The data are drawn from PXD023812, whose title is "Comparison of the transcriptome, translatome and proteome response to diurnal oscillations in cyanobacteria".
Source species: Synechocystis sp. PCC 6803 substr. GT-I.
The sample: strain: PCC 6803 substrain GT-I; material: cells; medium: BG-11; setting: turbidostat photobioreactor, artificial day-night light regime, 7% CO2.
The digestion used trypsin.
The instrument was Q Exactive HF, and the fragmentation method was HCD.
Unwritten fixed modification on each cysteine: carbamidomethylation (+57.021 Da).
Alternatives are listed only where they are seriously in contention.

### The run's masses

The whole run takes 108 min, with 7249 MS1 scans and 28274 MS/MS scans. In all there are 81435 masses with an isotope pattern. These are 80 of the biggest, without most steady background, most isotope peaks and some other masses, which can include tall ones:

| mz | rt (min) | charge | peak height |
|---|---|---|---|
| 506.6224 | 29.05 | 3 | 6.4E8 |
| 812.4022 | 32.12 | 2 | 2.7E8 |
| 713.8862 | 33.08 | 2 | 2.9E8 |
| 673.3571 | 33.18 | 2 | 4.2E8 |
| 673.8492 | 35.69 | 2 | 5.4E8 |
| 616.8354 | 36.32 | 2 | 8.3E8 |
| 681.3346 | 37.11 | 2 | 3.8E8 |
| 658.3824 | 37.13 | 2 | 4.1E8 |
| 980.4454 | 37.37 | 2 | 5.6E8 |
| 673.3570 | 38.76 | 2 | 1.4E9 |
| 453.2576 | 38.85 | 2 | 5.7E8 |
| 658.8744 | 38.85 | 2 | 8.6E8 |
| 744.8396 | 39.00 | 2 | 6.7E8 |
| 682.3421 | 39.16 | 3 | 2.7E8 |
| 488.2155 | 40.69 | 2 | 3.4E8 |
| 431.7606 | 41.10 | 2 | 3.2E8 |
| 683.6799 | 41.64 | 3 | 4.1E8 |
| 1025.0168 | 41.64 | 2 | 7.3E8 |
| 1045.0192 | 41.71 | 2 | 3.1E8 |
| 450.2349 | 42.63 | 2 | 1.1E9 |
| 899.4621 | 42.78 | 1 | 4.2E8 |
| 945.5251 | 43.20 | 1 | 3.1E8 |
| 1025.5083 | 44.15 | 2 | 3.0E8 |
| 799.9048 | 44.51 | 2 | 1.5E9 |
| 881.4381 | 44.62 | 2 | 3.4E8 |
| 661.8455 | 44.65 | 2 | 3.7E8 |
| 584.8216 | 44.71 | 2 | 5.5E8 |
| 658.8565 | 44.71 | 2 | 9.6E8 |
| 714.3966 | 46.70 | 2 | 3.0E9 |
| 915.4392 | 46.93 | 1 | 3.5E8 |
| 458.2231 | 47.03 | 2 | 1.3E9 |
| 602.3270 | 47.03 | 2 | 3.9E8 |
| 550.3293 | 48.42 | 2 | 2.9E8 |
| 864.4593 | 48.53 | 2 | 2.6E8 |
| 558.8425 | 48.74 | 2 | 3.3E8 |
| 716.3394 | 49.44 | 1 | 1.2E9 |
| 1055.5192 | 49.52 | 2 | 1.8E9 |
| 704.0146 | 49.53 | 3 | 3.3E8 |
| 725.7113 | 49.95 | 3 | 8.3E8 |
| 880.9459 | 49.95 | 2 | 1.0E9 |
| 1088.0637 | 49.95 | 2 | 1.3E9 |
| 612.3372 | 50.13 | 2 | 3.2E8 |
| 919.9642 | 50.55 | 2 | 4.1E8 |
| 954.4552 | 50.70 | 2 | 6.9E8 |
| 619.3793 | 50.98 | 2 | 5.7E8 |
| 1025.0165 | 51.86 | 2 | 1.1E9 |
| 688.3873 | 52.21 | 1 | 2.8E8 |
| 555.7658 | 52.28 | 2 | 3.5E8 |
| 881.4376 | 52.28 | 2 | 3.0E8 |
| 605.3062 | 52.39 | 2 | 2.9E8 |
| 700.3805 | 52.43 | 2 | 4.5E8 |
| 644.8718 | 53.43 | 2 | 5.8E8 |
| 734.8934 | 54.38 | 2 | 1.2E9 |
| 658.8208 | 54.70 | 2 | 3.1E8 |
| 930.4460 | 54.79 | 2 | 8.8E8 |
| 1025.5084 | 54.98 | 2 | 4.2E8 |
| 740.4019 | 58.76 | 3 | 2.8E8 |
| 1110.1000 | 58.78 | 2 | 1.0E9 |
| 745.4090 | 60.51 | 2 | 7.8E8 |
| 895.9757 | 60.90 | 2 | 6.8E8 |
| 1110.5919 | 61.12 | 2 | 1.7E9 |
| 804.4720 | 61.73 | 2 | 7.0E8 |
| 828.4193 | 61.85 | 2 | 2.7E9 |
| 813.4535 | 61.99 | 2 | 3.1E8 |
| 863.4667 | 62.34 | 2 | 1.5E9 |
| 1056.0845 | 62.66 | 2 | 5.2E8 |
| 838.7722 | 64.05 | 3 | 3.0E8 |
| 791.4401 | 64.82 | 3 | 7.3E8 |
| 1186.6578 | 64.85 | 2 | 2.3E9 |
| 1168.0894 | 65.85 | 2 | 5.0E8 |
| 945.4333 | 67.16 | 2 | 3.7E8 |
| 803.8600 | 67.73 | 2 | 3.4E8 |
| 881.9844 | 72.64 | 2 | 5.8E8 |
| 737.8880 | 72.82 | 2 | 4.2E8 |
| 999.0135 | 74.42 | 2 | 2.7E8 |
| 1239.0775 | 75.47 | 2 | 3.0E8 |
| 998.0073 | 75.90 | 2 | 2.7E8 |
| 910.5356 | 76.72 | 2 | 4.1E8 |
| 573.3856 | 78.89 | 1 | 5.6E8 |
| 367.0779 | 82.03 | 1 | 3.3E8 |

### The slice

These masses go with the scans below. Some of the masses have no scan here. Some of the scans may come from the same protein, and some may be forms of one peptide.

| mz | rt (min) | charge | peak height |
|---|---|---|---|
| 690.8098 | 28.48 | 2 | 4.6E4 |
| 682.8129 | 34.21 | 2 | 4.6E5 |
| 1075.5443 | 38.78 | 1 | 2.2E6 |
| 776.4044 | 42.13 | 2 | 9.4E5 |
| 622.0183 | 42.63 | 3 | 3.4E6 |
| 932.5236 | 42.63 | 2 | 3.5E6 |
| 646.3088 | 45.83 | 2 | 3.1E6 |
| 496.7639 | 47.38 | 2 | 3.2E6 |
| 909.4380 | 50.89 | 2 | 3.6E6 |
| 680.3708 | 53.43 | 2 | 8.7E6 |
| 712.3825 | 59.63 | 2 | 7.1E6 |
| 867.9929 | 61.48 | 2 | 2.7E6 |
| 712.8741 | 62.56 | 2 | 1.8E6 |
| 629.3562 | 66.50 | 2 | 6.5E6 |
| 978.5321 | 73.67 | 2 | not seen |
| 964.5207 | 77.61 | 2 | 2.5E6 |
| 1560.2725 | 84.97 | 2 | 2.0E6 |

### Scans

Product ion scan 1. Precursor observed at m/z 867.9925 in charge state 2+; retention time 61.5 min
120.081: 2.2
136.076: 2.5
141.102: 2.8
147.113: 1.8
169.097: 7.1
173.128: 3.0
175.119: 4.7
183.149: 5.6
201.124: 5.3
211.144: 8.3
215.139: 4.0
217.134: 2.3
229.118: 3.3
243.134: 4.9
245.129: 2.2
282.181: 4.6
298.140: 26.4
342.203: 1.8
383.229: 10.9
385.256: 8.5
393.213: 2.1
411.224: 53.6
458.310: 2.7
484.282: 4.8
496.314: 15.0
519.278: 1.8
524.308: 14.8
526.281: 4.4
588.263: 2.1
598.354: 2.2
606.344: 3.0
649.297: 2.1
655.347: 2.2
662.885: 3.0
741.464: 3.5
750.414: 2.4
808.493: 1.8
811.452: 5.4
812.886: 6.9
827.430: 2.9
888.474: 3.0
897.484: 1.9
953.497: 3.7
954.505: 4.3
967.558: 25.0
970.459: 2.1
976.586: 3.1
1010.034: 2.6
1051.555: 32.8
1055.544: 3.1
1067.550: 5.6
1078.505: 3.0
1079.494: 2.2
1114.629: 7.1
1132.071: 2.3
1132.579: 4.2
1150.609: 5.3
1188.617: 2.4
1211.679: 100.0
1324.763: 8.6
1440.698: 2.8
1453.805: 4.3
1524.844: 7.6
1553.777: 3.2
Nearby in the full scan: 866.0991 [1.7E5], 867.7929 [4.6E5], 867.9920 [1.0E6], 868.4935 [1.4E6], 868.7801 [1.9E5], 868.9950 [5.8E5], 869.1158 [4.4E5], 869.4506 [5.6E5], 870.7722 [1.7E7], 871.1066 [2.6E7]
Shortlist:
#1 IPAELPFPESGLVPLR [confident]
Protein: Dihydroorotase (pyrC, P74438)
Peak labels:
imm. F: 120.08
PA-CO internal: 141.10
PA internal: 169.10
y1: 175.12
a2: 183.15
b2: 211.14
EL-CO internal: 215.14
PF-CO internal: 217.13
EL internal: 243.13
PF internal: 245.13
b3: 282.18
PAE internal: 298.14
a4: 383.23
y3: 385.26
b4-H2O: 393.21
b4: 411.22
y9++: 484.28
a5: 496.31
b5: 524.31
y11++: 606.34
PAELPF internal: 655.35
y12++: 662.89
y7: 741.46
b7-H2O: 750.41
y15++: 811.45
y9: 967.56
y10: 1114.63
y11: 1211.68
y12: 1324.76
y13: 1453.81
y14: 1524.84

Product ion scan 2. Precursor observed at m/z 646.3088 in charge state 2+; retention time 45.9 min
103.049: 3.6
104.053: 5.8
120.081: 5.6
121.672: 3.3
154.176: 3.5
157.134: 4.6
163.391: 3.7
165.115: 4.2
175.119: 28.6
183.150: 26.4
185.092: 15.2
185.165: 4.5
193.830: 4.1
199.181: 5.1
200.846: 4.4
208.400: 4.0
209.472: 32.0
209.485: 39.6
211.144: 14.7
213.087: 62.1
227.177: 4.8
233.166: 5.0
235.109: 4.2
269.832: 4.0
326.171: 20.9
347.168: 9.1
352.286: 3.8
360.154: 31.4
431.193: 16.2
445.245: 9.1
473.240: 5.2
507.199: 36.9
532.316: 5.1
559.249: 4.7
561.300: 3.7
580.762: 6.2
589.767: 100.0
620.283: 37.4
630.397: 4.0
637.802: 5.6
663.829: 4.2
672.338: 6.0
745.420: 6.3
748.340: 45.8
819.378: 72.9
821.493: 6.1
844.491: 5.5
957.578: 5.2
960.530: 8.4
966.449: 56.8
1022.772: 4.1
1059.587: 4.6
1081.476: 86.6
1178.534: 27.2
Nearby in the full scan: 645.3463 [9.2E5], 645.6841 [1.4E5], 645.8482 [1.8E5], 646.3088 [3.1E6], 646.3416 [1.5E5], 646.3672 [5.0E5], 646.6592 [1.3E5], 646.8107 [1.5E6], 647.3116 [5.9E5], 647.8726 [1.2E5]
Shortlist:
#1 LPDFAQLCGDR [confident]
Protein: General secretion pathway protein E (gspE, Q55799)
Peak labels:
imm. F: 120.08
y1: 175.12
a2: 183.15
PD-CO internal: 185.09
b2: 211.14
PD internal: 213.09
b3: 326.17
y3: 347.17
PDF internal: 360.15
PDFA internal: 431.19
a4: 445.25
b4: 473.24
y4: 507.20
PDFAQ internal: 559.25
y10-H2O++: 580.76
y10++: 589.77
y5: 620.28
prec-NH3++: 637.80
b6: 672.34
y6: 748.34
y7: 819.38
y8: 966.45
y9: 1081.48
y10: 1178.53

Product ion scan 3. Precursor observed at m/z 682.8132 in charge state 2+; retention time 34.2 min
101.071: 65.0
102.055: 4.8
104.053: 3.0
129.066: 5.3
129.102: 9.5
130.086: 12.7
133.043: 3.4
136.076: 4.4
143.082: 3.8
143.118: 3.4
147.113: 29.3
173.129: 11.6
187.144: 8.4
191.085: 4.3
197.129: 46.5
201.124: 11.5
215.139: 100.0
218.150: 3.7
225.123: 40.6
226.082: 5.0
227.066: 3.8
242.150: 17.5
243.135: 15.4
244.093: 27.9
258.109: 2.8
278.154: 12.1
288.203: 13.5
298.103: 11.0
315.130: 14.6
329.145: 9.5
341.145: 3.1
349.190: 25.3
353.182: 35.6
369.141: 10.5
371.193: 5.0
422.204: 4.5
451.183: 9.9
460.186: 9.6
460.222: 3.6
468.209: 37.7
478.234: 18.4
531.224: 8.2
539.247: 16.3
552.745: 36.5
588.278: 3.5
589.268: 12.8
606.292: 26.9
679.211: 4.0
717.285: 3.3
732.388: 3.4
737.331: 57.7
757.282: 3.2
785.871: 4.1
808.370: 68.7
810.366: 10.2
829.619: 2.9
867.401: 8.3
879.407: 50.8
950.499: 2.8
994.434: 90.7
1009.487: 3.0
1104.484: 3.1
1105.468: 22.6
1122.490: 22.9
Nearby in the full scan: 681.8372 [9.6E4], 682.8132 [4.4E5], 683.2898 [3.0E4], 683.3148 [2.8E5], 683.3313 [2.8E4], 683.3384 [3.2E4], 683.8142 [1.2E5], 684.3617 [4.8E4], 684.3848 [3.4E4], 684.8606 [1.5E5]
Shortlist:
#1 ELQDAAMQEAMK [confident]
Protein: Sll1241 protein (sll1241, P73999)
Peak labels:
imm. Q: 101.07
a1: 102.06
imm. M: 104.05
y1-H2O: 129.10
y1-NH3: 130.09
AA internal: 143.08
y1: 147.11
a2: 215.14
b2-H2O: 225.12
LQ internal: 242.15
b2: 243.14
QD internal: 244.09
QE internal: 258.11
y2: 278.15
QDA internal: 315.13
QEA internal: 329.15
y3: 349.19
b3-H2O: 353.18
b3: 371.19
AMQE internal: 460.19
y4-H2O: 460.22
b4-H2O: 468.21
y4: 478.23
b5-H2O: 539.25
y10-H2O++: 552.75
y5-H2O: 588.28
y5-NH3: 589.27
y5: 606.29
y6: 737.33
y7: 808.37
y8: 879.41
y9: 994.43
y10-H2O: 1104.48
y10-NH3: 1105.47
y10: 1122.49

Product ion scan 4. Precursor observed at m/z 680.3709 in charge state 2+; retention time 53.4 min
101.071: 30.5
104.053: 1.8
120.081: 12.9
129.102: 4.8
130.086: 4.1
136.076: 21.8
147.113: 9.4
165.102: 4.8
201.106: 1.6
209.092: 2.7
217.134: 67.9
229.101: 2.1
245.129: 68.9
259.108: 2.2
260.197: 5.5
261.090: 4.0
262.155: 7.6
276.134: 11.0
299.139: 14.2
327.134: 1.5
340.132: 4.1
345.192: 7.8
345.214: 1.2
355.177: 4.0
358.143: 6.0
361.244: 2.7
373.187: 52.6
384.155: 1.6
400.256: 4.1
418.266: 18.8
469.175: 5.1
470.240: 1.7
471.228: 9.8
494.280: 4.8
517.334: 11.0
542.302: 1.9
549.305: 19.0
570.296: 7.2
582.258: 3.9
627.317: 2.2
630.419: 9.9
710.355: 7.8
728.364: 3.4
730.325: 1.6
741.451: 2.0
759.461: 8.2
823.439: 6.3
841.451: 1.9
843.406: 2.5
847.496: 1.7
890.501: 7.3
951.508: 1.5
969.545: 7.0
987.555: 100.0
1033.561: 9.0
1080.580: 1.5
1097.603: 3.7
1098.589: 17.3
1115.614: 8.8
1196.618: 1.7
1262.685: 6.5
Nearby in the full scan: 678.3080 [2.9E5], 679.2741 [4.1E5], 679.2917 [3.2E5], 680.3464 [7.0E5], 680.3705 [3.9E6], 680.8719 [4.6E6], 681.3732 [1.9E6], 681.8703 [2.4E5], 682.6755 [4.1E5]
Shortlist:
#1 PFQPMELVGTIK [confident]
Protein: CheY subfamily (slr1042, P73006)
Peak labels:
imm. Q: 101.07
imm. M: 104.05
imm. F: 120.08
y1-H2O: 129.10
y1-NH3: 130.09
y1: 147.11
PM-CO internal: 201.11
a2: 217.13
PM internal: 229.10
b2: 245.13
y2: 260.20
ME internal: 261.09
FQ internal: 276.13
PME-H2O internal: 340.13
a3: 345.19
b3-H2O: 355.18
PME internal: 358.14
y3: 361.24
b3: 373.19
y4-H2O: 400.26
y4: 418.27
b4: 470.24
PMEL internal: 471.23
y9++: 494.28
y5: 517.33
y10-H2O++: 549.31
PMELV internal: 570.30
PMELVG internal: 627.32
y6: 630.42
b6: 730.33
y7-H2O: 741.45
y7: 759.46
b7: 843.41
y8: 890.50
y9-H2O: 969.55
y9: 987.56
y10-H2O: 1097.60
y10-NH3: 1098.59
y10: 1115.61
y11: 1262.69

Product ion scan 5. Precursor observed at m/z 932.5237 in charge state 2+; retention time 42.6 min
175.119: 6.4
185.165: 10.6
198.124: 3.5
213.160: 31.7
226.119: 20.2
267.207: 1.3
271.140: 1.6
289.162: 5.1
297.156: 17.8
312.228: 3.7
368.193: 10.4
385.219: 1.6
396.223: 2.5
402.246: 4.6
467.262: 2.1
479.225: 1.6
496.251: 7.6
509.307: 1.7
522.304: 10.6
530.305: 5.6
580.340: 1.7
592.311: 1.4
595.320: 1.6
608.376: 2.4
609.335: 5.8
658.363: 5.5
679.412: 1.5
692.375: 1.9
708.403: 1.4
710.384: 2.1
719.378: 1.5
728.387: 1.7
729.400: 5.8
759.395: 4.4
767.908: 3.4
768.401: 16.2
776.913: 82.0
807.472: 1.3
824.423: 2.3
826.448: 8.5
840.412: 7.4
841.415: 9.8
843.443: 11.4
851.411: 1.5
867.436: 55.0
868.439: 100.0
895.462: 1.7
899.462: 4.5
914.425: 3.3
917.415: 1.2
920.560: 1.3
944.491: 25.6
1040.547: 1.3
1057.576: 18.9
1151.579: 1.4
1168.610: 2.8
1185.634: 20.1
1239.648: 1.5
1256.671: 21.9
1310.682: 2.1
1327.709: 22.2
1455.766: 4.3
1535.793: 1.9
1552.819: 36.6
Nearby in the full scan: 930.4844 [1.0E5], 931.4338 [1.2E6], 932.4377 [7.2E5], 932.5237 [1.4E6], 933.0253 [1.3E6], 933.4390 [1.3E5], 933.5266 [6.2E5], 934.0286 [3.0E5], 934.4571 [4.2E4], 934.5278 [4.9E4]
Shortlist:
#1 VLVPQAAQLTNAQQLNR [confident]
Protein: Iron-sulfur cluster assembly SufBD family protein slr0076 (slr0076, Q55792)
Peak labels:
y1: 175.12
a2: 185.17
PQ-CO internal: 198.12
b2: 213.16
PQ internal: 226.12
QAA internal: 271.14
y2: 289.16
PQA internal: 297.16
b3: 312.23
PQAA internal: 368.19
y3-NH3: 385.22
VPQA internal: 396.22
y3: 402.25
PQAAQ internal: 496.25
y4: 530.31
b6: 608.38
PQAAQL internal: 609.34
y5: 658.36
b7: 679.41
y13-H2O++: 719.38
y13++: 728.39
y6: 729.40
y14-H2O++: 767.91
y14-NH3++: 768.40
y14++: 776.91
b8: 807.47
y15++: 826.45
y7: 843.44
b9: 920.56
y8: 944.49
y9-NH3: 1040.55
y9: 1057.58
y10-NH3: 1168.61
y10: 1185.63
y11-NH3: 1239.65
y11: 1256.67
y12-NH3: 1310.68
y12: 1327.71
y13: 1455.77
y14-NH3: 1535.79
y14: 1552.82

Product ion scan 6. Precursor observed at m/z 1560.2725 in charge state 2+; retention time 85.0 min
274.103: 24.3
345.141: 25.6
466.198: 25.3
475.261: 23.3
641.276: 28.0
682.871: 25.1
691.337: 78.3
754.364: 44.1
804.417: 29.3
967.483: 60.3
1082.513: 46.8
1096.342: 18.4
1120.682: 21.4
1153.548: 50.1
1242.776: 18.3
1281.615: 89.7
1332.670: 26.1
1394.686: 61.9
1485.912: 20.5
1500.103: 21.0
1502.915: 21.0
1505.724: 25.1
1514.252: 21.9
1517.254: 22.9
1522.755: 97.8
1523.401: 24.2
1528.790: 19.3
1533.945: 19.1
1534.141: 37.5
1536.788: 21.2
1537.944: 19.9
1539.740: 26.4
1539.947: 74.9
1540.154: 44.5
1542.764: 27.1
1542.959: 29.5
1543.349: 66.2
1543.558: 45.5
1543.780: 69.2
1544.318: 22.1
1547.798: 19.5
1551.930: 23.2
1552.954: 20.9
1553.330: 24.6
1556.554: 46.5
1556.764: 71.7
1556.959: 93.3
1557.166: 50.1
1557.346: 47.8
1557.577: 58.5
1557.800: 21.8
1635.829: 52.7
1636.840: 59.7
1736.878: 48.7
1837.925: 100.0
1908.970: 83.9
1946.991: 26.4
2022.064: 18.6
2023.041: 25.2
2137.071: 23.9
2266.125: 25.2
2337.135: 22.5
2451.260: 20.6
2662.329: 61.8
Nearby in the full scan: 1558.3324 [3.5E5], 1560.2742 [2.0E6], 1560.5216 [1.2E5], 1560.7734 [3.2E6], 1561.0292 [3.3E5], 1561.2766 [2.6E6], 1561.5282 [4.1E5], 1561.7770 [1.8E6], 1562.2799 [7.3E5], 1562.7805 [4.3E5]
Shortlist:
#1 SADALPDLAEDLATTLQLQADYLSEATQR [confident]
Protein: Sll0268 protein (sll0268, P74399)
Peak labels:
b3: 274.10
b4: 345.14
y4: 475.26
PDLAED internal: 641.28
y6: 691.34
y7: 804.42
y8: 967.48
y9: 1082.51
y10: 1153.55
y11: 1281.62
y12: 1394.69
y13-NH3: 1505.72
y13: 1522.76
y14: 1635.83
y14 isotope: 1636.84
y15: 1736.88
y16: 1837.93
y17: 1908.97
y18: 2022.06
y19: 2137.07
y20: 2266.13
y21: 2337.14
y24: 2662.33

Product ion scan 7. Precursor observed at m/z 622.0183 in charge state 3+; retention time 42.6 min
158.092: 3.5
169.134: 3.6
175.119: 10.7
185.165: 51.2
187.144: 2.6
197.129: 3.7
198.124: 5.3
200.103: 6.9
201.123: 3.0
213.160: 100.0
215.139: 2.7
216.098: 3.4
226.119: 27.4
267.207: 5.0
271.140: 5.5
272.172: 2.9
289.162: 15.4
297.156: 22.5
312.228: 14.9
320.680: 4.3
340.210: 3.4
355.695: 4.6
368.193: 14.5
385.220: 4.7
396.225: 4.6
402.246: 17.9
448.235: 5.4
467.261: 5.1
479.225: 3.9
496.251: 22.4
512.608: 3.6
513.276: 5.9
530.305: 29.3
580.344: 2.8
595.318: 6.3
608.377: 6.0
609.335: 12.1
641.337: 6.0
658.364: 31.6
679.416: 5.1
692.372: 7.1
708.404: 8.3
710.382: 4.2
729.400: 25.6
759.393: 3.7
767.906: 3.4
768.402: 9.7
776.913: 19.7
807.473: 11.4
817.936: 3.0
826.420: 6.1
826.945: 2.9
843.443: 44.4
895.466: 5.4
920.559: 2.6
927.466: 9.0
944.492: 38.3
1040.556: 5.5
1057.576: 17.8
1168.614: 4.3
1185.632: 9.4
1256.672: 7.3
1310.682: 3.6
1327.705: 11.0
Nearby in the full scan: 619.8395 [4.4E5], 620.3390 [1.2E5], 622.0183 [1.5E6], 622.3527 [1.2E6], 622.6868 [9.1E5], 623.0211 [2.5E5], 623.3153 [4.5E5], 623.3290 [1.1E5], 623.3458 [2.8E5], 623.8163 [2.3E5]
Same neutral mass as scan 5, at another charge and at about the same time. Recurring here: scan 5's y6, y7, y8, y9, y10, y11, y12 and y14++.
Shortlist:
#1 VLVPQAAQLTNAQQLNR [confident]
Protein: Iron-sulfur cluster assembly SufBD family protein slr0076 (slr0076, Q55792)
Peak labels:
y1-NH3: 158.09
VP-CO internal: 169.13
y1: 175.12
a2: 185.17
LT-CO internal: 187.14
VP internal: 197.13
PQ-CO internal: 198.12
QA internal: 200.10
b2: 213.16
LT internal: 215.14
TN internal: 216.10
PQ internal: 226.12
QAA internal: 271.14
y2: 289.16
PQA internal: 297.16
b3: 312.23
PQAA internal: 368.19
y3-NH3: 385.22
VPQA internal: 396.23
y3: 402.25
PQAAQ internal: 496.25
y4-NH3: 513.28
y4: 530.31
b6: 608.38
PQAAQL internal: 609.34
y5-NH3: 641.34
y5: 658.36
b7: 679.42
y6: 729.40
y14-H2O++: 767.91
y14-NH3++: 768.40
y14++: 776.91
b8: 807.47
y15-NH3++: 817.94
y7-NH3: 826.42
y7: 843.44
b9: 920.56
y8-NH3: 927.47
y8: 944.49
y9-NH3: 1040.56
y9: 1057.58
y10-NH3: 1168.61
y10: 1185.63
y11: 1256.67
y12-NH3: 1310.68
y12: 1327.71

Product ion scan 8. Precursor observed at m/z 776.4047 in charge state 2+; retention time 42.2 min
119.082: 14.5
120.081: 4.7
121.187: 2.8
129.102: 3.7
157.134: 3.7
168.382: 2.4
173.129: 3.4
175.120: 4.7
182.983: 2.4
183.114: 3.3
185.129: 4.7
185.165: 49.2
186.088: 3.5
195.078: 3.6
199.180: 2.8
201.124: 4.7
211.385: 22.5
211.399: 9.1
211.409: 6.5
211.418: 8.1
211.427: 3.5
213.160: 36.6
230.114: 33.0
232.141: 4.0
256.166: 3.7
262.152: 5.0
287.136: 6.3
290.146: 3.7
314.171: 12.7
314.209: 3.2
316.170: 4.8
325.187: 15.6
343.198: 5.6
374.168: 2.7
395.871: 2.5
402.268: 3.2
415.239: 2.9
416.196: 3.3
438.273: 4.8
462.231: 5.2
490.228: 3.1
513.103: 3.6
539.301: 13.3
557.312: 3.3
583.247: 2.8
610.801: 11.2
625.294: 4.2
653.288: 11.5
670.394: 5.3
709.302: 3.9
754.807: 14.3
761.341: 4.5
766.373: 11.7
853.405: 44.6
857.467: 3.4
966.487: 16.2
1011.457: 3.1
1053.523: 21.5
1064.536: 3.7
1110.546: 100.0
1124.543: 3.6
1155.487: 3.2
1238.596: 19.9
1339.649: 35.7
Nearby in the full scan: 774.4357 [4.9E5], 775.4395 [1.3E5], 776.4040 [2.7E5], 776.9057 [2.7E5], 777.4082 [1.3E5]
Shortlist:
#1 LVTQGSLSLYAES[Formyl]R [unlikely]
#2 LVTQGSLS[Formyl]LYAESR [unlikely]
Localization is not certain.
Protein: Slr0793 protein (slr0793, Q55934), if the peptide is right
Peak labels (best match):
VT-CO internal: 173.13
y1: 175.12
VT-H2O internal: 183.11
a2: 185.17
QG internal: 186.09
VT internal: 201.12
b2: 213.16
TQ internal: 230.11
TQG internal: 287.14
y2: 290.15
b3: 314.21
TQGS internal: 374.17
y4: 490.23
y11-H2O++: 610.80
y5: 653.29
y6: 766.37
y7: 853.41
y8: 966.49
y9: 1053.52
y10: 1110.55
y11: 1238.60
y12: 1339.65

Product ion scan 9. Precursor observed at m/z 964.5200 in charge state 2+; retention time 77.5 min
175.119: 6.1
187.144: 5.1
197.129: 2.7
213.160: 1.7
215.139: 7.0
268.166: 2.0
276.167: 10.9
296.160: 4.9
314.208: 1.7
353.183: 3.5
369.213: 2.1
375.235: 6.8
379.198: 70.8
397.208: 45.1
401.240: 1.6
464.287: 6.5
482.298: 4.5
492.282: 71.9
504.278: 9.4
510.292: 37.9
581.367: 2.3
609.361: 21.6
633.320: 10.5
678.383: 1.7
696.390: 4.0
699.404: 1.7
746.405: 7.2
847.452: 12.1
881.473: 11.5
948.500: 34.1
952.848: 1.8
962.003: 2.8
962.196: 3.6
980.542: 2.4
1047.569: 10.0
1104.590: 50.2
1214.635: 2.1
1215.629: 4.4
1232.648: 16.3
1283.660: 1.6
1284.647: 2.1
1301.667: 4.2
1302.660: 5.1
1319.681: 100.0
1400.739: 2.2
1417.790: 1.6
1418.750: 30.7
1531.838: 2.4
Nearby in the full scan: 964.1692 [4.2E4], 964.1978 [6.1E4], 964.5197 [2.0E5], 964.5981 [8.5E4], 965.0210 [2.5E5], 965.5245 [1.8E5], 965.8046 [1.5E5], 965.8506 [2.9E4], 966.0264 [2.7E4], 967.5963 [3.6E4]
Shortlist:
#1 [Gln->pyro-Glu]-QAITLVSQGVTTLEEVTR [confident]
Protein: General secretion pathway protein E (gspE, Q55799)
Peak labels:
y1: 175.12
IT-CO internal: 187.14
IT-H2O internal: 197.13
LV internal: 213.16
IT internal: 215.14
a3: 268.17
y2: 276.17
b3: 296.16
TLV internal: 314.21
a4: 369.21
y3: 375.24
b4-H2O: 379.20
b4: 397.21
TLVS internal: 401.24
a5: 482.30
b5-H2O: 492.28
y4: 504.28
b5: 510.29
a6: 581.37
b6: 609.36
y5: 633.32
b7-H2O: 678.38
b7: 696.39
y6: 746.41
y7: 847.45
b9: 881.47
y8: 948.50
b10: 980.54
y9: 1047.57
y10: 1104.59
y11-H2O: 1214.64
y11-NH3: 1215.63
y11: 1232.65
y12-H2O: 1301.67
y12-NH3: 1302.66
y12: 1319.68
y13-H2O: 1400.74
y13: 1418.75
y14: 1531.84

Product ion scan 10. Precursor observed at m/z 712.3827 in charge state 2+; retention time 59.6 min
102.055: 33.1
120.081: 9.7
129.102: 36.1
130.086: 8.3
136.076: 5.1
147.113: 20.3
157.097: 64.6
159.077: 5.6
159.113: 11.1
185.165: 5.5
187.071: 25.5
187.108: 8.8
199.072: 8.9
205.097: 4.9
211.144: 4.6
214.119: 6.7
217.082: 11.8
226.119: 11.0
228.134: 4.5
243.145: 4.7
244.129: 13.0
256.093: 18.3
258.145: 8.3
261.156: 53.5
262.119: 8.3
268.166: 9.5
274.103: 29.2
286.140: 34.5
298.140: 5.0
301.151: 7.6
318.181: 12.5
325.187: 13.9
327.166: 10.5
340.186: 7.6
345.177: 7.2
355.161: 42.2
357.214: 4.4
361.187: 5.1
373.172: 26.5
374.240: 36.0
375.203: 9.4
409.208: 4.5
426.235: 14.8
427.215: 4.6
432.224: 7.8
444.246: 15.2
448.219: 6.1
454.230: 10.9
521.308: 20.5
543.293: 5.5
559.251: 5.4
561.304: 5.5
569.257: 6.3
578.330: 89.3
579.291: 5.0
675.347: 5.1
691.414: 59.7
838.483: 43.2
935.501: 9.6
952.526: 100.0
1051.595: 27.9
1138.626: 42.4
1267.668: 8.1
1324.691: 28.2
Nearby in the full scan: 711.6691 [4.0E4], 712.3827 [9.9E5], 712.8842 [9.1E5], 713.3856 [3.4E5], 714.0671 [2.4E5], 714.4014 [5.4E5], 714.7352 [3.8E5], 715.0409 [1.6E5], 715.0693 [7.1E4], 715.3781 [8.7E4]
Shortlist:
#1 VGESVNFLGFLNK [confident]
Protein: Slr1590 protein (slr1590, P72968)
Peak labels:
imm. E: 102.06
imm. F: 120.08
a2: 129.10
y1-NH3: 130.09
y1: 147.11
b2: 157.10
GE-CO internal: 159.08
SV-CO internal: 159.11
GE internal: 187.07
SV internal: 187.11
ES-H2O internal: 199.07
GF internal: 205.10
VN internal: 214.12
ES internal: 217.08
LN internal: 228.13
y2-H2O: 243.15
y2-NH3: 244.13
GES-H2O internal: 256.09
a3: 258.15
y2: 261.16
NF internal: 262.12
GES internal: 274.10
b3: 286.14
SVN internal: 301.15
FLG internal: 318.18
a4: 345.18
b4-H2O: 355.16
y3-NH3: 357.21
VNF internal: 361.19
b4: 373.17
y3: 374.24
NFL internal: 375.20
NFLG internal: 432.22
SVNF internal: 448.22
b5-H2O: 454.23
y4: 521.31
y5-NH3: 561.30
b6-NH3: 569.26
y5: 578.33
y6: 691.41
y7: 838.48
y8-NH3: 935.50
y8: 952.53
y9: 1051.60
y10: 1138.63
y11: 1267.67
y12: 1324.69

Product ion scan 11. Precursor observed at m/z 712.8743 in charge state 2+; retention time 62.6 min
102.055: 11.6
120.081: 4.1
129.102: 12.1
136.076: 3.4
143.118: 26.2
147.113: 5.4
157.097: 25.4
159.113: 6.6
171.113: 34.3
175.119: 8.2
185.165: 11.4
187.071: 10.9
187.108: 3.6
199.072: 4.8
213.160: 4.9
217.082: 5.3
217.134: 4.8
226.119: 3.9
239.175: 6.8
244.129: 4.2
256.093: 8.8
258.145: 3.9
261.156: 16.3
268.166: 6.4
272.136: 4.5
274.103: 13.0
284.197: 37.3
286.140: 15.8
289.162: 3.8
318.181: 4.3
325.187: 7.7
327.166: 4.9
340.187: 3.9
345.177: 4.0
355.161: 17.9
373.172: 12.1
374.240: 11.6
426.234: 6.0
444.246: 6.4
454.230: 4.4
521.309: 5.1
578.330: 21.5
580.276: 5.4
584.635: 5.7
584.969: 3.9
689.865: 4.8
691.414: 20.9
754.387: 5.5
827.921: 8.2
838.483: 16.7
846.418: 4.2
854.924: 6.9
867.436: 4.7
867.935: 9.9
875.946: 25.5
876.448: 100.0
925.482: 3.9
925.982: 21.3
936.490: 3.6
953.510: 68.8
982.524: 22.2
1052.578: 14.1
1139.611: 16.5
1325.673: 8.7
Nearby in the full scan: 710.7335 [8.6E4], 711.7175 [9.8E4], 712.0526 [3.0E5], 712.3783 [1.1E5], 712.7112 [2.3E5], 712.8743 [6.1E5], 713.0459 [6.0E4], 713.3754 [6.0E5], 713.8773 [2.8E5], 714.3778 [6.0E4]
Against scan 10, this peptide measures about 0.98 Da heavier. Recurring here: scan 10's b4, y1, y2, y3, y4, y5, y6 and y7. Shifted by that mass: that scan's y8 to 953.51, y9 to 1052.58, y10 to 1139.61, y12 to 1325.67.
Shortlist:
#1 VGESVN[Deamidated]FLGFLNK [confident]
Protein: Slr1590 protein (slr1590, P72968)
Peak labels:
imm. E: 102.06
imm. F: 120.08
a2: 129.10
y1: 147.11
b2: 157.10
y2-NH3: 244.13
GES-H2O internal: 256.09
a3: 258.15
y2: 261.16
GES internal: 274.10
b3: 286.14
FLG internal: 318.18
a4: 345.18
b4-H2O: 355.16
b4: 373.17
y3: 374.24
b5-H2O: 454.23
y4: 521.31
y5: 578.33
y6: 691.41
y7: 838.48
y8-NH3: 936.49
y8: 953.51
y9: 1052.58
y10: 1139.61
y12: 1325.67

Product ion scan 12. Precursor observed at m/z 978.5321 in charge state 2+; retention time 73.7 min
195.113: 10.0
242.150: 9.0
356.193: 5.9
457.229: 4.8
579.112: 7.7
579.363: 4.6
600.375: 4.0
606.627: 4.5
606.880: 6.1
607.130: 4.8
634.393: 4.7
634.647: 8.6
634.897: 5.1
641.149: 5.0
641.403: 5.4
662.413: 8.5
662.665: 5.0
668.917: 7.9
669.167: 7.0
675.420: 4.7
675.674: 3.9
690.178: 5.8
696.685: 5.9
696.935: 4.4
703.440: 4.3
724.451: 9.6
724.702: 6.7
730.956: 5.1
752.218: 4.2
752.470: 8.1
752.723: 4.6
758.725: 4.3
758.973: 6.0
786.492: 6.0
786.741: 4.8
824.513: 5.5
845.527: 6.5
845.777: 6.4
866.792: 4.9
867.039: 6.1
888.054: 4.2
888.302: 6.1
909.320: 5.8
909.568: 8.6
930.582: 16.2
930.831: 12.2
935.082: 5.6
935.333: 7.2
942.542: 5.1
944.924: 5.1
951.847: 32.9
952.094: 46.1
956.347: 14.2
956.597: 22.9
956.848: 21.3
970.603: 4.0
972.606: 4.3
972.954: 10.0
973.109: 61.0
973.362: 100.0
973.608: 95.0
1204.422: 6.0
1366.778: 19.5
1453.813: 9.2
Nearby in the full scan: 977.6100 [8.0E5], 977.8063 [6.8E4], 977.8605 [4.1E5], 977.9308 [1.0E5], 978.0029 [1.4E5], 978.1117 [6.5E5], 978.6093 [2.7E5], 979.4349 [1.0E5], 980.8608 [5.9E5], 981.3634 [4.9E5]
Shortlist:
#1 LQNFSPDLVVLDIVMPR [probable]
Protein: CheY subfamily (slr1042, P73006)
Peak labels:
b2: 242.15
b3: 356.19
y8: 942.54
y12: 1366.78
y13: 1453.81

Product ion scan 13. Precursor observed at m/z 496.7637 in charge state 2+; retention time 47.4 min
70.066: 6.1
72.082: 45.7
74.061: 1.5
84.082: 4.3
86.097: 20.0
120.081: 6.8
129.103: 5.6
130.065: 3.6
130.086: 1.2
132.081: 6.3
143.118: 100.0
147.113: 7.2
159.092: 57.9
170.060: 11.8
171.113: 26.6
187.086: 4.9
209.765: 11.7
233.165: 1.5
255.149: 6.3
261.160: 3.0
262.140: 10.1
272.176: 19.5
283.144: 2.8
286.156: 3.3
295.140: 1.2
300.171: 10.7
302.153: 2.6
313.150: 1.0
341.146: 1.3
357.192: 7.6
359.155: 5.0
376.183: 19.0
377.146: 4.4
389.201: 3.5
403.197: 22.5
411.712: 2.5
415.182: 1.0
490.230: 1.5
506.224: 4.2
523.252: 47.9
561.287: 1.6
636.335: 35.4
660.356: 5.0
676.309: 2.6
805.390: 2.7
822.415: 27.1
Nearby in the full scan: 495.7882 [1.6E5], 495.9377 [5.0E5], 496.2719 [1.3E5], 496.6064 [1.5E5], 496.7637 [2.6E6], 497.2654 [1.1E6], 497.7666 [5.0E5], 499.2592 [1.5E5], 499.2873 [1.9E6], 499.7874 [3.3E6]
Shortlist:
#1 AVWLFNDK [confident]
Protein: Slr1590 protein (slr1590, P72968)
Peak labels:
imm. V: 72.08
imm. K-NH3: 84.08
imm. L/I: 86.10
imm. F: 120.08
y1-H2O: 129.10
y1-NH3: 130.09
a2: 143.12
y1: 147.11
imm. W: 159.09
b2: 171.11
LF-CO internal: 233.17
LF internal: 261.16
y2: 262.14
WL-CO internal: 272.18
VW internal: 286.16
WL internal: 300.17
b3: 357.19
y3-NH3: 359.16
y3: 376.18
FND internal: 377.15
y6-NH3++: 403.20
y6++: 411.71
LFND internal: 490.23
y4-NH3: 506.22
y4: 523.25
y5: 636.34
y6-NH3: 805.39
y6: 822.42

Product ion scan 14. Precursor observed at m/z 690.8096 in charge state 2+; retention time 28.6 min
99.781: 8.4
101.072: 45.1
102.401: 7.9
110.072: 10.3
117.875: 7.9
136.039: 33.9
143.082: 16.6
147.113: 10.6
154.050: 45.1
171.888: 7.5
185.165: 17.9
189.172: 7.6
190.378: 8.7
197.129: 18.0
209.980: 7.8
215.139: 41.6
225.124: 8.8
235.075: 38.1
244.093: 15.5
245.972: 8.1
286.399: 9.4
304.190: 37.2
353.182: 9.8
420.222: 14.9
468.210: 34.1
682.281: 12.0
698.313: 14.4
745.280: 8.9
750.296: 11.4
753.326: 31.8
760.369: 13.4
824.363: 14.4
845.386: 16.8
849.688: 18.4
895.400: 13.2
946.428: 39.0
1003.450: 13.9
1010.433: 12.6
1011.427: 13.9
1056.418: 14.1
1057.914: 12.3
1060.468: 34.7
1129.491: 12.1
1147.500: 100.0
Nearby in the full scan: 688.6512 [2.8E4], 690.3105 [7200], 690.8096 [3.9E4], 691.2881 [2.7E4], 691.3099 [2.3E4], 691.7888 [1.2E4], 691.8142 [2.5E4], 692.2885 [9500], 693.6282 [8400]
Shortlist:
#1 ELQDAAMQEAM[Oxidation]K [possible]
#2 ELQDAAM[Oxidation]QEAMK [possible]
Localization is not certain.
Protein: Sll1241 protein (sll1241, P73999)
Peak labels (best match):
imm. Q: 101.07
y1: 147.11
a2: 215.14
b2-H2O: 225.12
b3-H2O: 353.18
b4-H2O: 468.21
y6: 753.33
y7-CH4SO: 760.37
y7: 824.36
y8: 895.40
y9: 1010.43
Likely also present: SM[Oxidation]SGGTFYDSGTR/2 at m/z 691.29, with b2 235.08, y4 420.22, y6 698.31, y8 946.43, y9 1003.45, y10 1060.47, y11 1147.50

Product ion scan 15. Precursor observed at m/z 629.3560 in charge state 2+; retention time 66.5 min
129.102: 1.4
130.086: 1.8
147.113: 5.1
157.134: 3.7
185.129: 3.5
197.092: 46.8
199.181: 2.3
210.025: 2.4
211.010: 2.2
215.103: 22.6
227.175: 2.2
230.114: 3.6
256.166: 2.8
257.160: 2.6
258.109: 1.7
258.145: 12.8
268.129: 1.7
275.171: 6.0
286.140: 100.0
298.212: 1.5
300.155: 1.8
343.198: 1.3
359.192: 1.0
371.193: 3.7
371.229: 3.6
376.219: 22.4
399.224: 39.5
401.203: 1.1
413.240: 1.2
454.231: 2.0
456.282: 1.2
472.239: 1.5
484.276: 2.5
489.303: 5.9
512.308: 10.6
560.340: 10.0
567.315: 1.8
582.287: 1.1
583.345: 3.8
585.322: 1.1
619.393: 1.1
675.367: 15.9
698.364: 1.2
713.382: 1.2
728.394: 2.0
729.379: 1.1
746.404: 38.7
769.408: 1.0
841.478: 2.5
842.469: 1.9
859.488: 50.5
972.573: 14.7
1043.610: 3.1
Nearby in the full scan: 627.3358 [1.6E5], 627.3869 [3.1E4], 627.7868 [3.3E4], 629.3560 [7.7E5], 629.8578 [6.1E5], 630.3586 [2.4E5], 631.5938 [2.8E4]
Shortlist:
#1 [Acetyl]-TAAILADALTQK [confident]
Protein: Iron-sulfur cluster assembly SufBD family protein slr0076 (slr0076, Q55792)
Peak labels:
y1-H2O: 129.10
y1-NH3: 130.09
y1: 147.11
AI-CO internal: 157.13
AI internal: 185.13
b2-H2O: 197.09
IL-CO internal: 199.18
b2: 215.10
IL internal: 227.18
TQ internal: 230.11
AAI internal: 256.17
y2-H2O: 257.16
ADA internal: 258.11
a3: 258.15
b3-H2O: 268.13
y2: 275.17
b3: 286.14
AIL internal: 298.21
LAD internal: 300.16
LTQ internal: 343.20
y3-NH3: 359.19
LADA internal: 371.19
a4: 371.23
y3: 376.22
b4: 399.22
DALT internal: 401.20
ILAD internal: 413.24
y4: 489.30
b5: 512.31
y5: 560.34
b6: 583.35
y6: 675.37
y7-H2O: 728.39
y7-NH3: 729.38
y7: 746.40
b8: 769.41
y8-H2O: 841.48
y8-NH3: 842.47
y8: 859.49
y9: 972.57
y10: 1043.61

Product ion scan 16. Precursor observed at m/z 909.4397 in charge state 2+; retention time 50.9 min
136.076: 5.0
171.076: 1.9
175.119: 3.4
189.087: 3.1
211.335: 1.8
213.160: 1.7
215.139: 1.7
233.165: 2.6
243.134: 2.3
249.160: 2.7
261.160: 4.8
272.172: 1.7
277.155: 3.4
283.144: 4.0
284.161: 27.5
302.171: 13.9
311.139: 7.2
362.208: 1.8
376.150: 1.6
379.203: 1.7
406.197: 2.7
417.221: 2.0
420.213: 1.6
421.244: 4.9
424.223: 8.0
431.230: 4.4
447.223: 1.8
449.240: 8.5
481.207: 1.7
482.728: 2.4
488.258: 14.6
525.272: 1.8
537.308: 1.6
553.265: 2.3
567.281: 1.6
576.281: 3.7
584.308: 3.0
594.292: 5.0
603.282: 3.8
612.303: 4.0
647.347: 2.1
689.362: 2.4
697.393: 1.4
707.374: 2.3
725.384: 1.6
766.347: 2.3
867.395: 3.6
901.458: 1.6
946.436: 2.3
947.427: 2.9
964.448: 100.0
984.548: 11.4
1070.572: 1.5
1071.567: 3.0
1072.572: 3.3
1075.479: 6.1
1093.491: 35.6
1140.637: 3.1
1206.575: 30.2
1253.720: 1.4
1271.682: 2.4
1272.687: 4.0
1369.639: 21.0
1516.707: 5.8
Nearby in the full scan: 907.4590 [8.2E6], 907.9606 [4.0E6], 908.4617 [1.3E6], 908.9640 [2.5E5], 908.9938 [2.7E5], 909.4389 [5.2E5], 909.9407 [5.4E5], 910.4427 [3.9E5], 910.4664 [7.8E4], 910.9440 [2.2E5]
Shortlist:
#1 STLFYLEPTYDANQR [confident]
Protein: Amidase enhancer (lytB, Q55763)
Peak labels:
imm. Y: 136.08
b2-H2O: 171.08
y1: 175.12
b2: 189.09
TL internal: 215.14
LF-CO internal: 233.17
LE internal: 243.13
YL-CO internal: 249.16
LF internal: 261.16
YL internal: 277.16
FY-CO internal: 283.14
b3-H2O: 284.16
b3: 302.17
FY internal: 311.14
TLF internal: 362.21
YLE internal: 406.20
y3: 417.22
a4: 421.24
LFY internal: 424.22
b4-H2O: 431.23
b4: 449.24
y8++: 482.73
y4: 488.26
TLFY internal: 525.27
LFYL internal: 537.31
FYLE internal: 553.27
a5: 584.31
b5-H2O: 594.29
y5: 603.28
b5: 612.30
a6: 697.39
b6-H2O: 707.37
b6: 725.38
y6: 766.35
y7: 867.40
y8-H2O: 946.44
y8-NH3: 947.43
y8: 964.45
y9-H2O: 1075.48
y9: 1093.49
y10: 1206.58
y11: 1369.64
y12: 1516.71

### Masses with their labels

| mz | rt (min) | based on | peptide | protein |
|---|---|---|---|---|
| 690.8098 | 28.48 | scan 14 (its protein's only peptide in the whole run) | ELQDAAMQEAM[Oxidation]K (site uncertain) | Sll1241 protein (P73999) (rests on one peptide) |
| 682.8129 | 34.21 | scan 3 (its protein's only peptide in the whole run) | ELQDAAMQEAMK | Sll1241 protein (P73999) (rests on one peptide) |
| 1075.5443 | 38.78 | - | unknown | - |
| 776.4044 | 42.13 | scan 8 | LVTQGSLSLYAES[Formyl]R (only a guess) | Slr0793 protein (Q55934), if the peptide is right |
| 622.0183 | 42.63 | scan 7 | VLVPQAAQLTNAQQLNR | slr0076 |
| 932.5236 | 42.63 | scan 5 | VLVPQAAQLTNAQQLNR | slr0076 |
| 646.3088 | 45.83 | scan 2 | LPDFAQLCGDR | gspE |
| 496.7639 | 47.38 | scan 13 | AVWLFNDK | Slr1590 protein (P72968) |
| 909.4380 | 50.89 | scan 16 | STLFYLEPTYDANQR | lytB |
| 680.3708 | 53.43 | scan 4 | PFQPMELVGTIK | CheY subfamily (P73006) |
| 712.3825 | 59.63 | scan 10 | VGESVNFLGFLNK | Slr1590 protein (P72968) |
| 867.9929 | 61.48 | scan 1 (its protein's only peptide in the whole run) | IPAELPFPESGLVPLR | pyrC (rests on one peptide) |
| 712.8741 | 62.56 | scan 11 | VGESVN[Deamidated]FLGFLNK | Slr1590 protein (P72968) |
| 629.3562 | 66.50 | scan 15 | [Acetyl]-TAAILADALTQK | slr0076 |
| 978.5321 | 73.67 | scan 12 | LQNFSPDLVVLDIVMPR | CheY subfamily (P73006) |
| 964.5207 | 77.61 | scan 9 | [Gln->pyro-Glu]-QAITLVSQGVTTLEEVTR | gspE |
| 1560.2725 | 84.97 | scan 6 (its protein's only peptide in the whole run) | SADALPDLAEDLATTLQLQADYLSEATQR | Sll0268 protein (P74399) (rests on one peptide) |

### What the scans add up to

- Scans 2 and 9: 2 peptides of General secretion pathway protein E (gspE, Q55799). These scans cover residues 357-367 and 617-634 of its 813 residues.
- Scans 4 and 12: 2 peptides of CheY subfamily (slr1042, P73006). These scans cover residues 67-83 and 131-142 of its 147 residues.
- Scans 5, 7 and 15: 2 peptides of Iron-sulfur cluster assembly SufBD family protein slr0076 (slr0076, Q55792). These scans cover residues 2-13 and 351-367 of its 453 residues.
- Scans 10, 11 and 13: 2 peptides of Slr1590 protein (slr1590, P72968). These scans cover residues 62-69 and 99-111 of its 295 residues.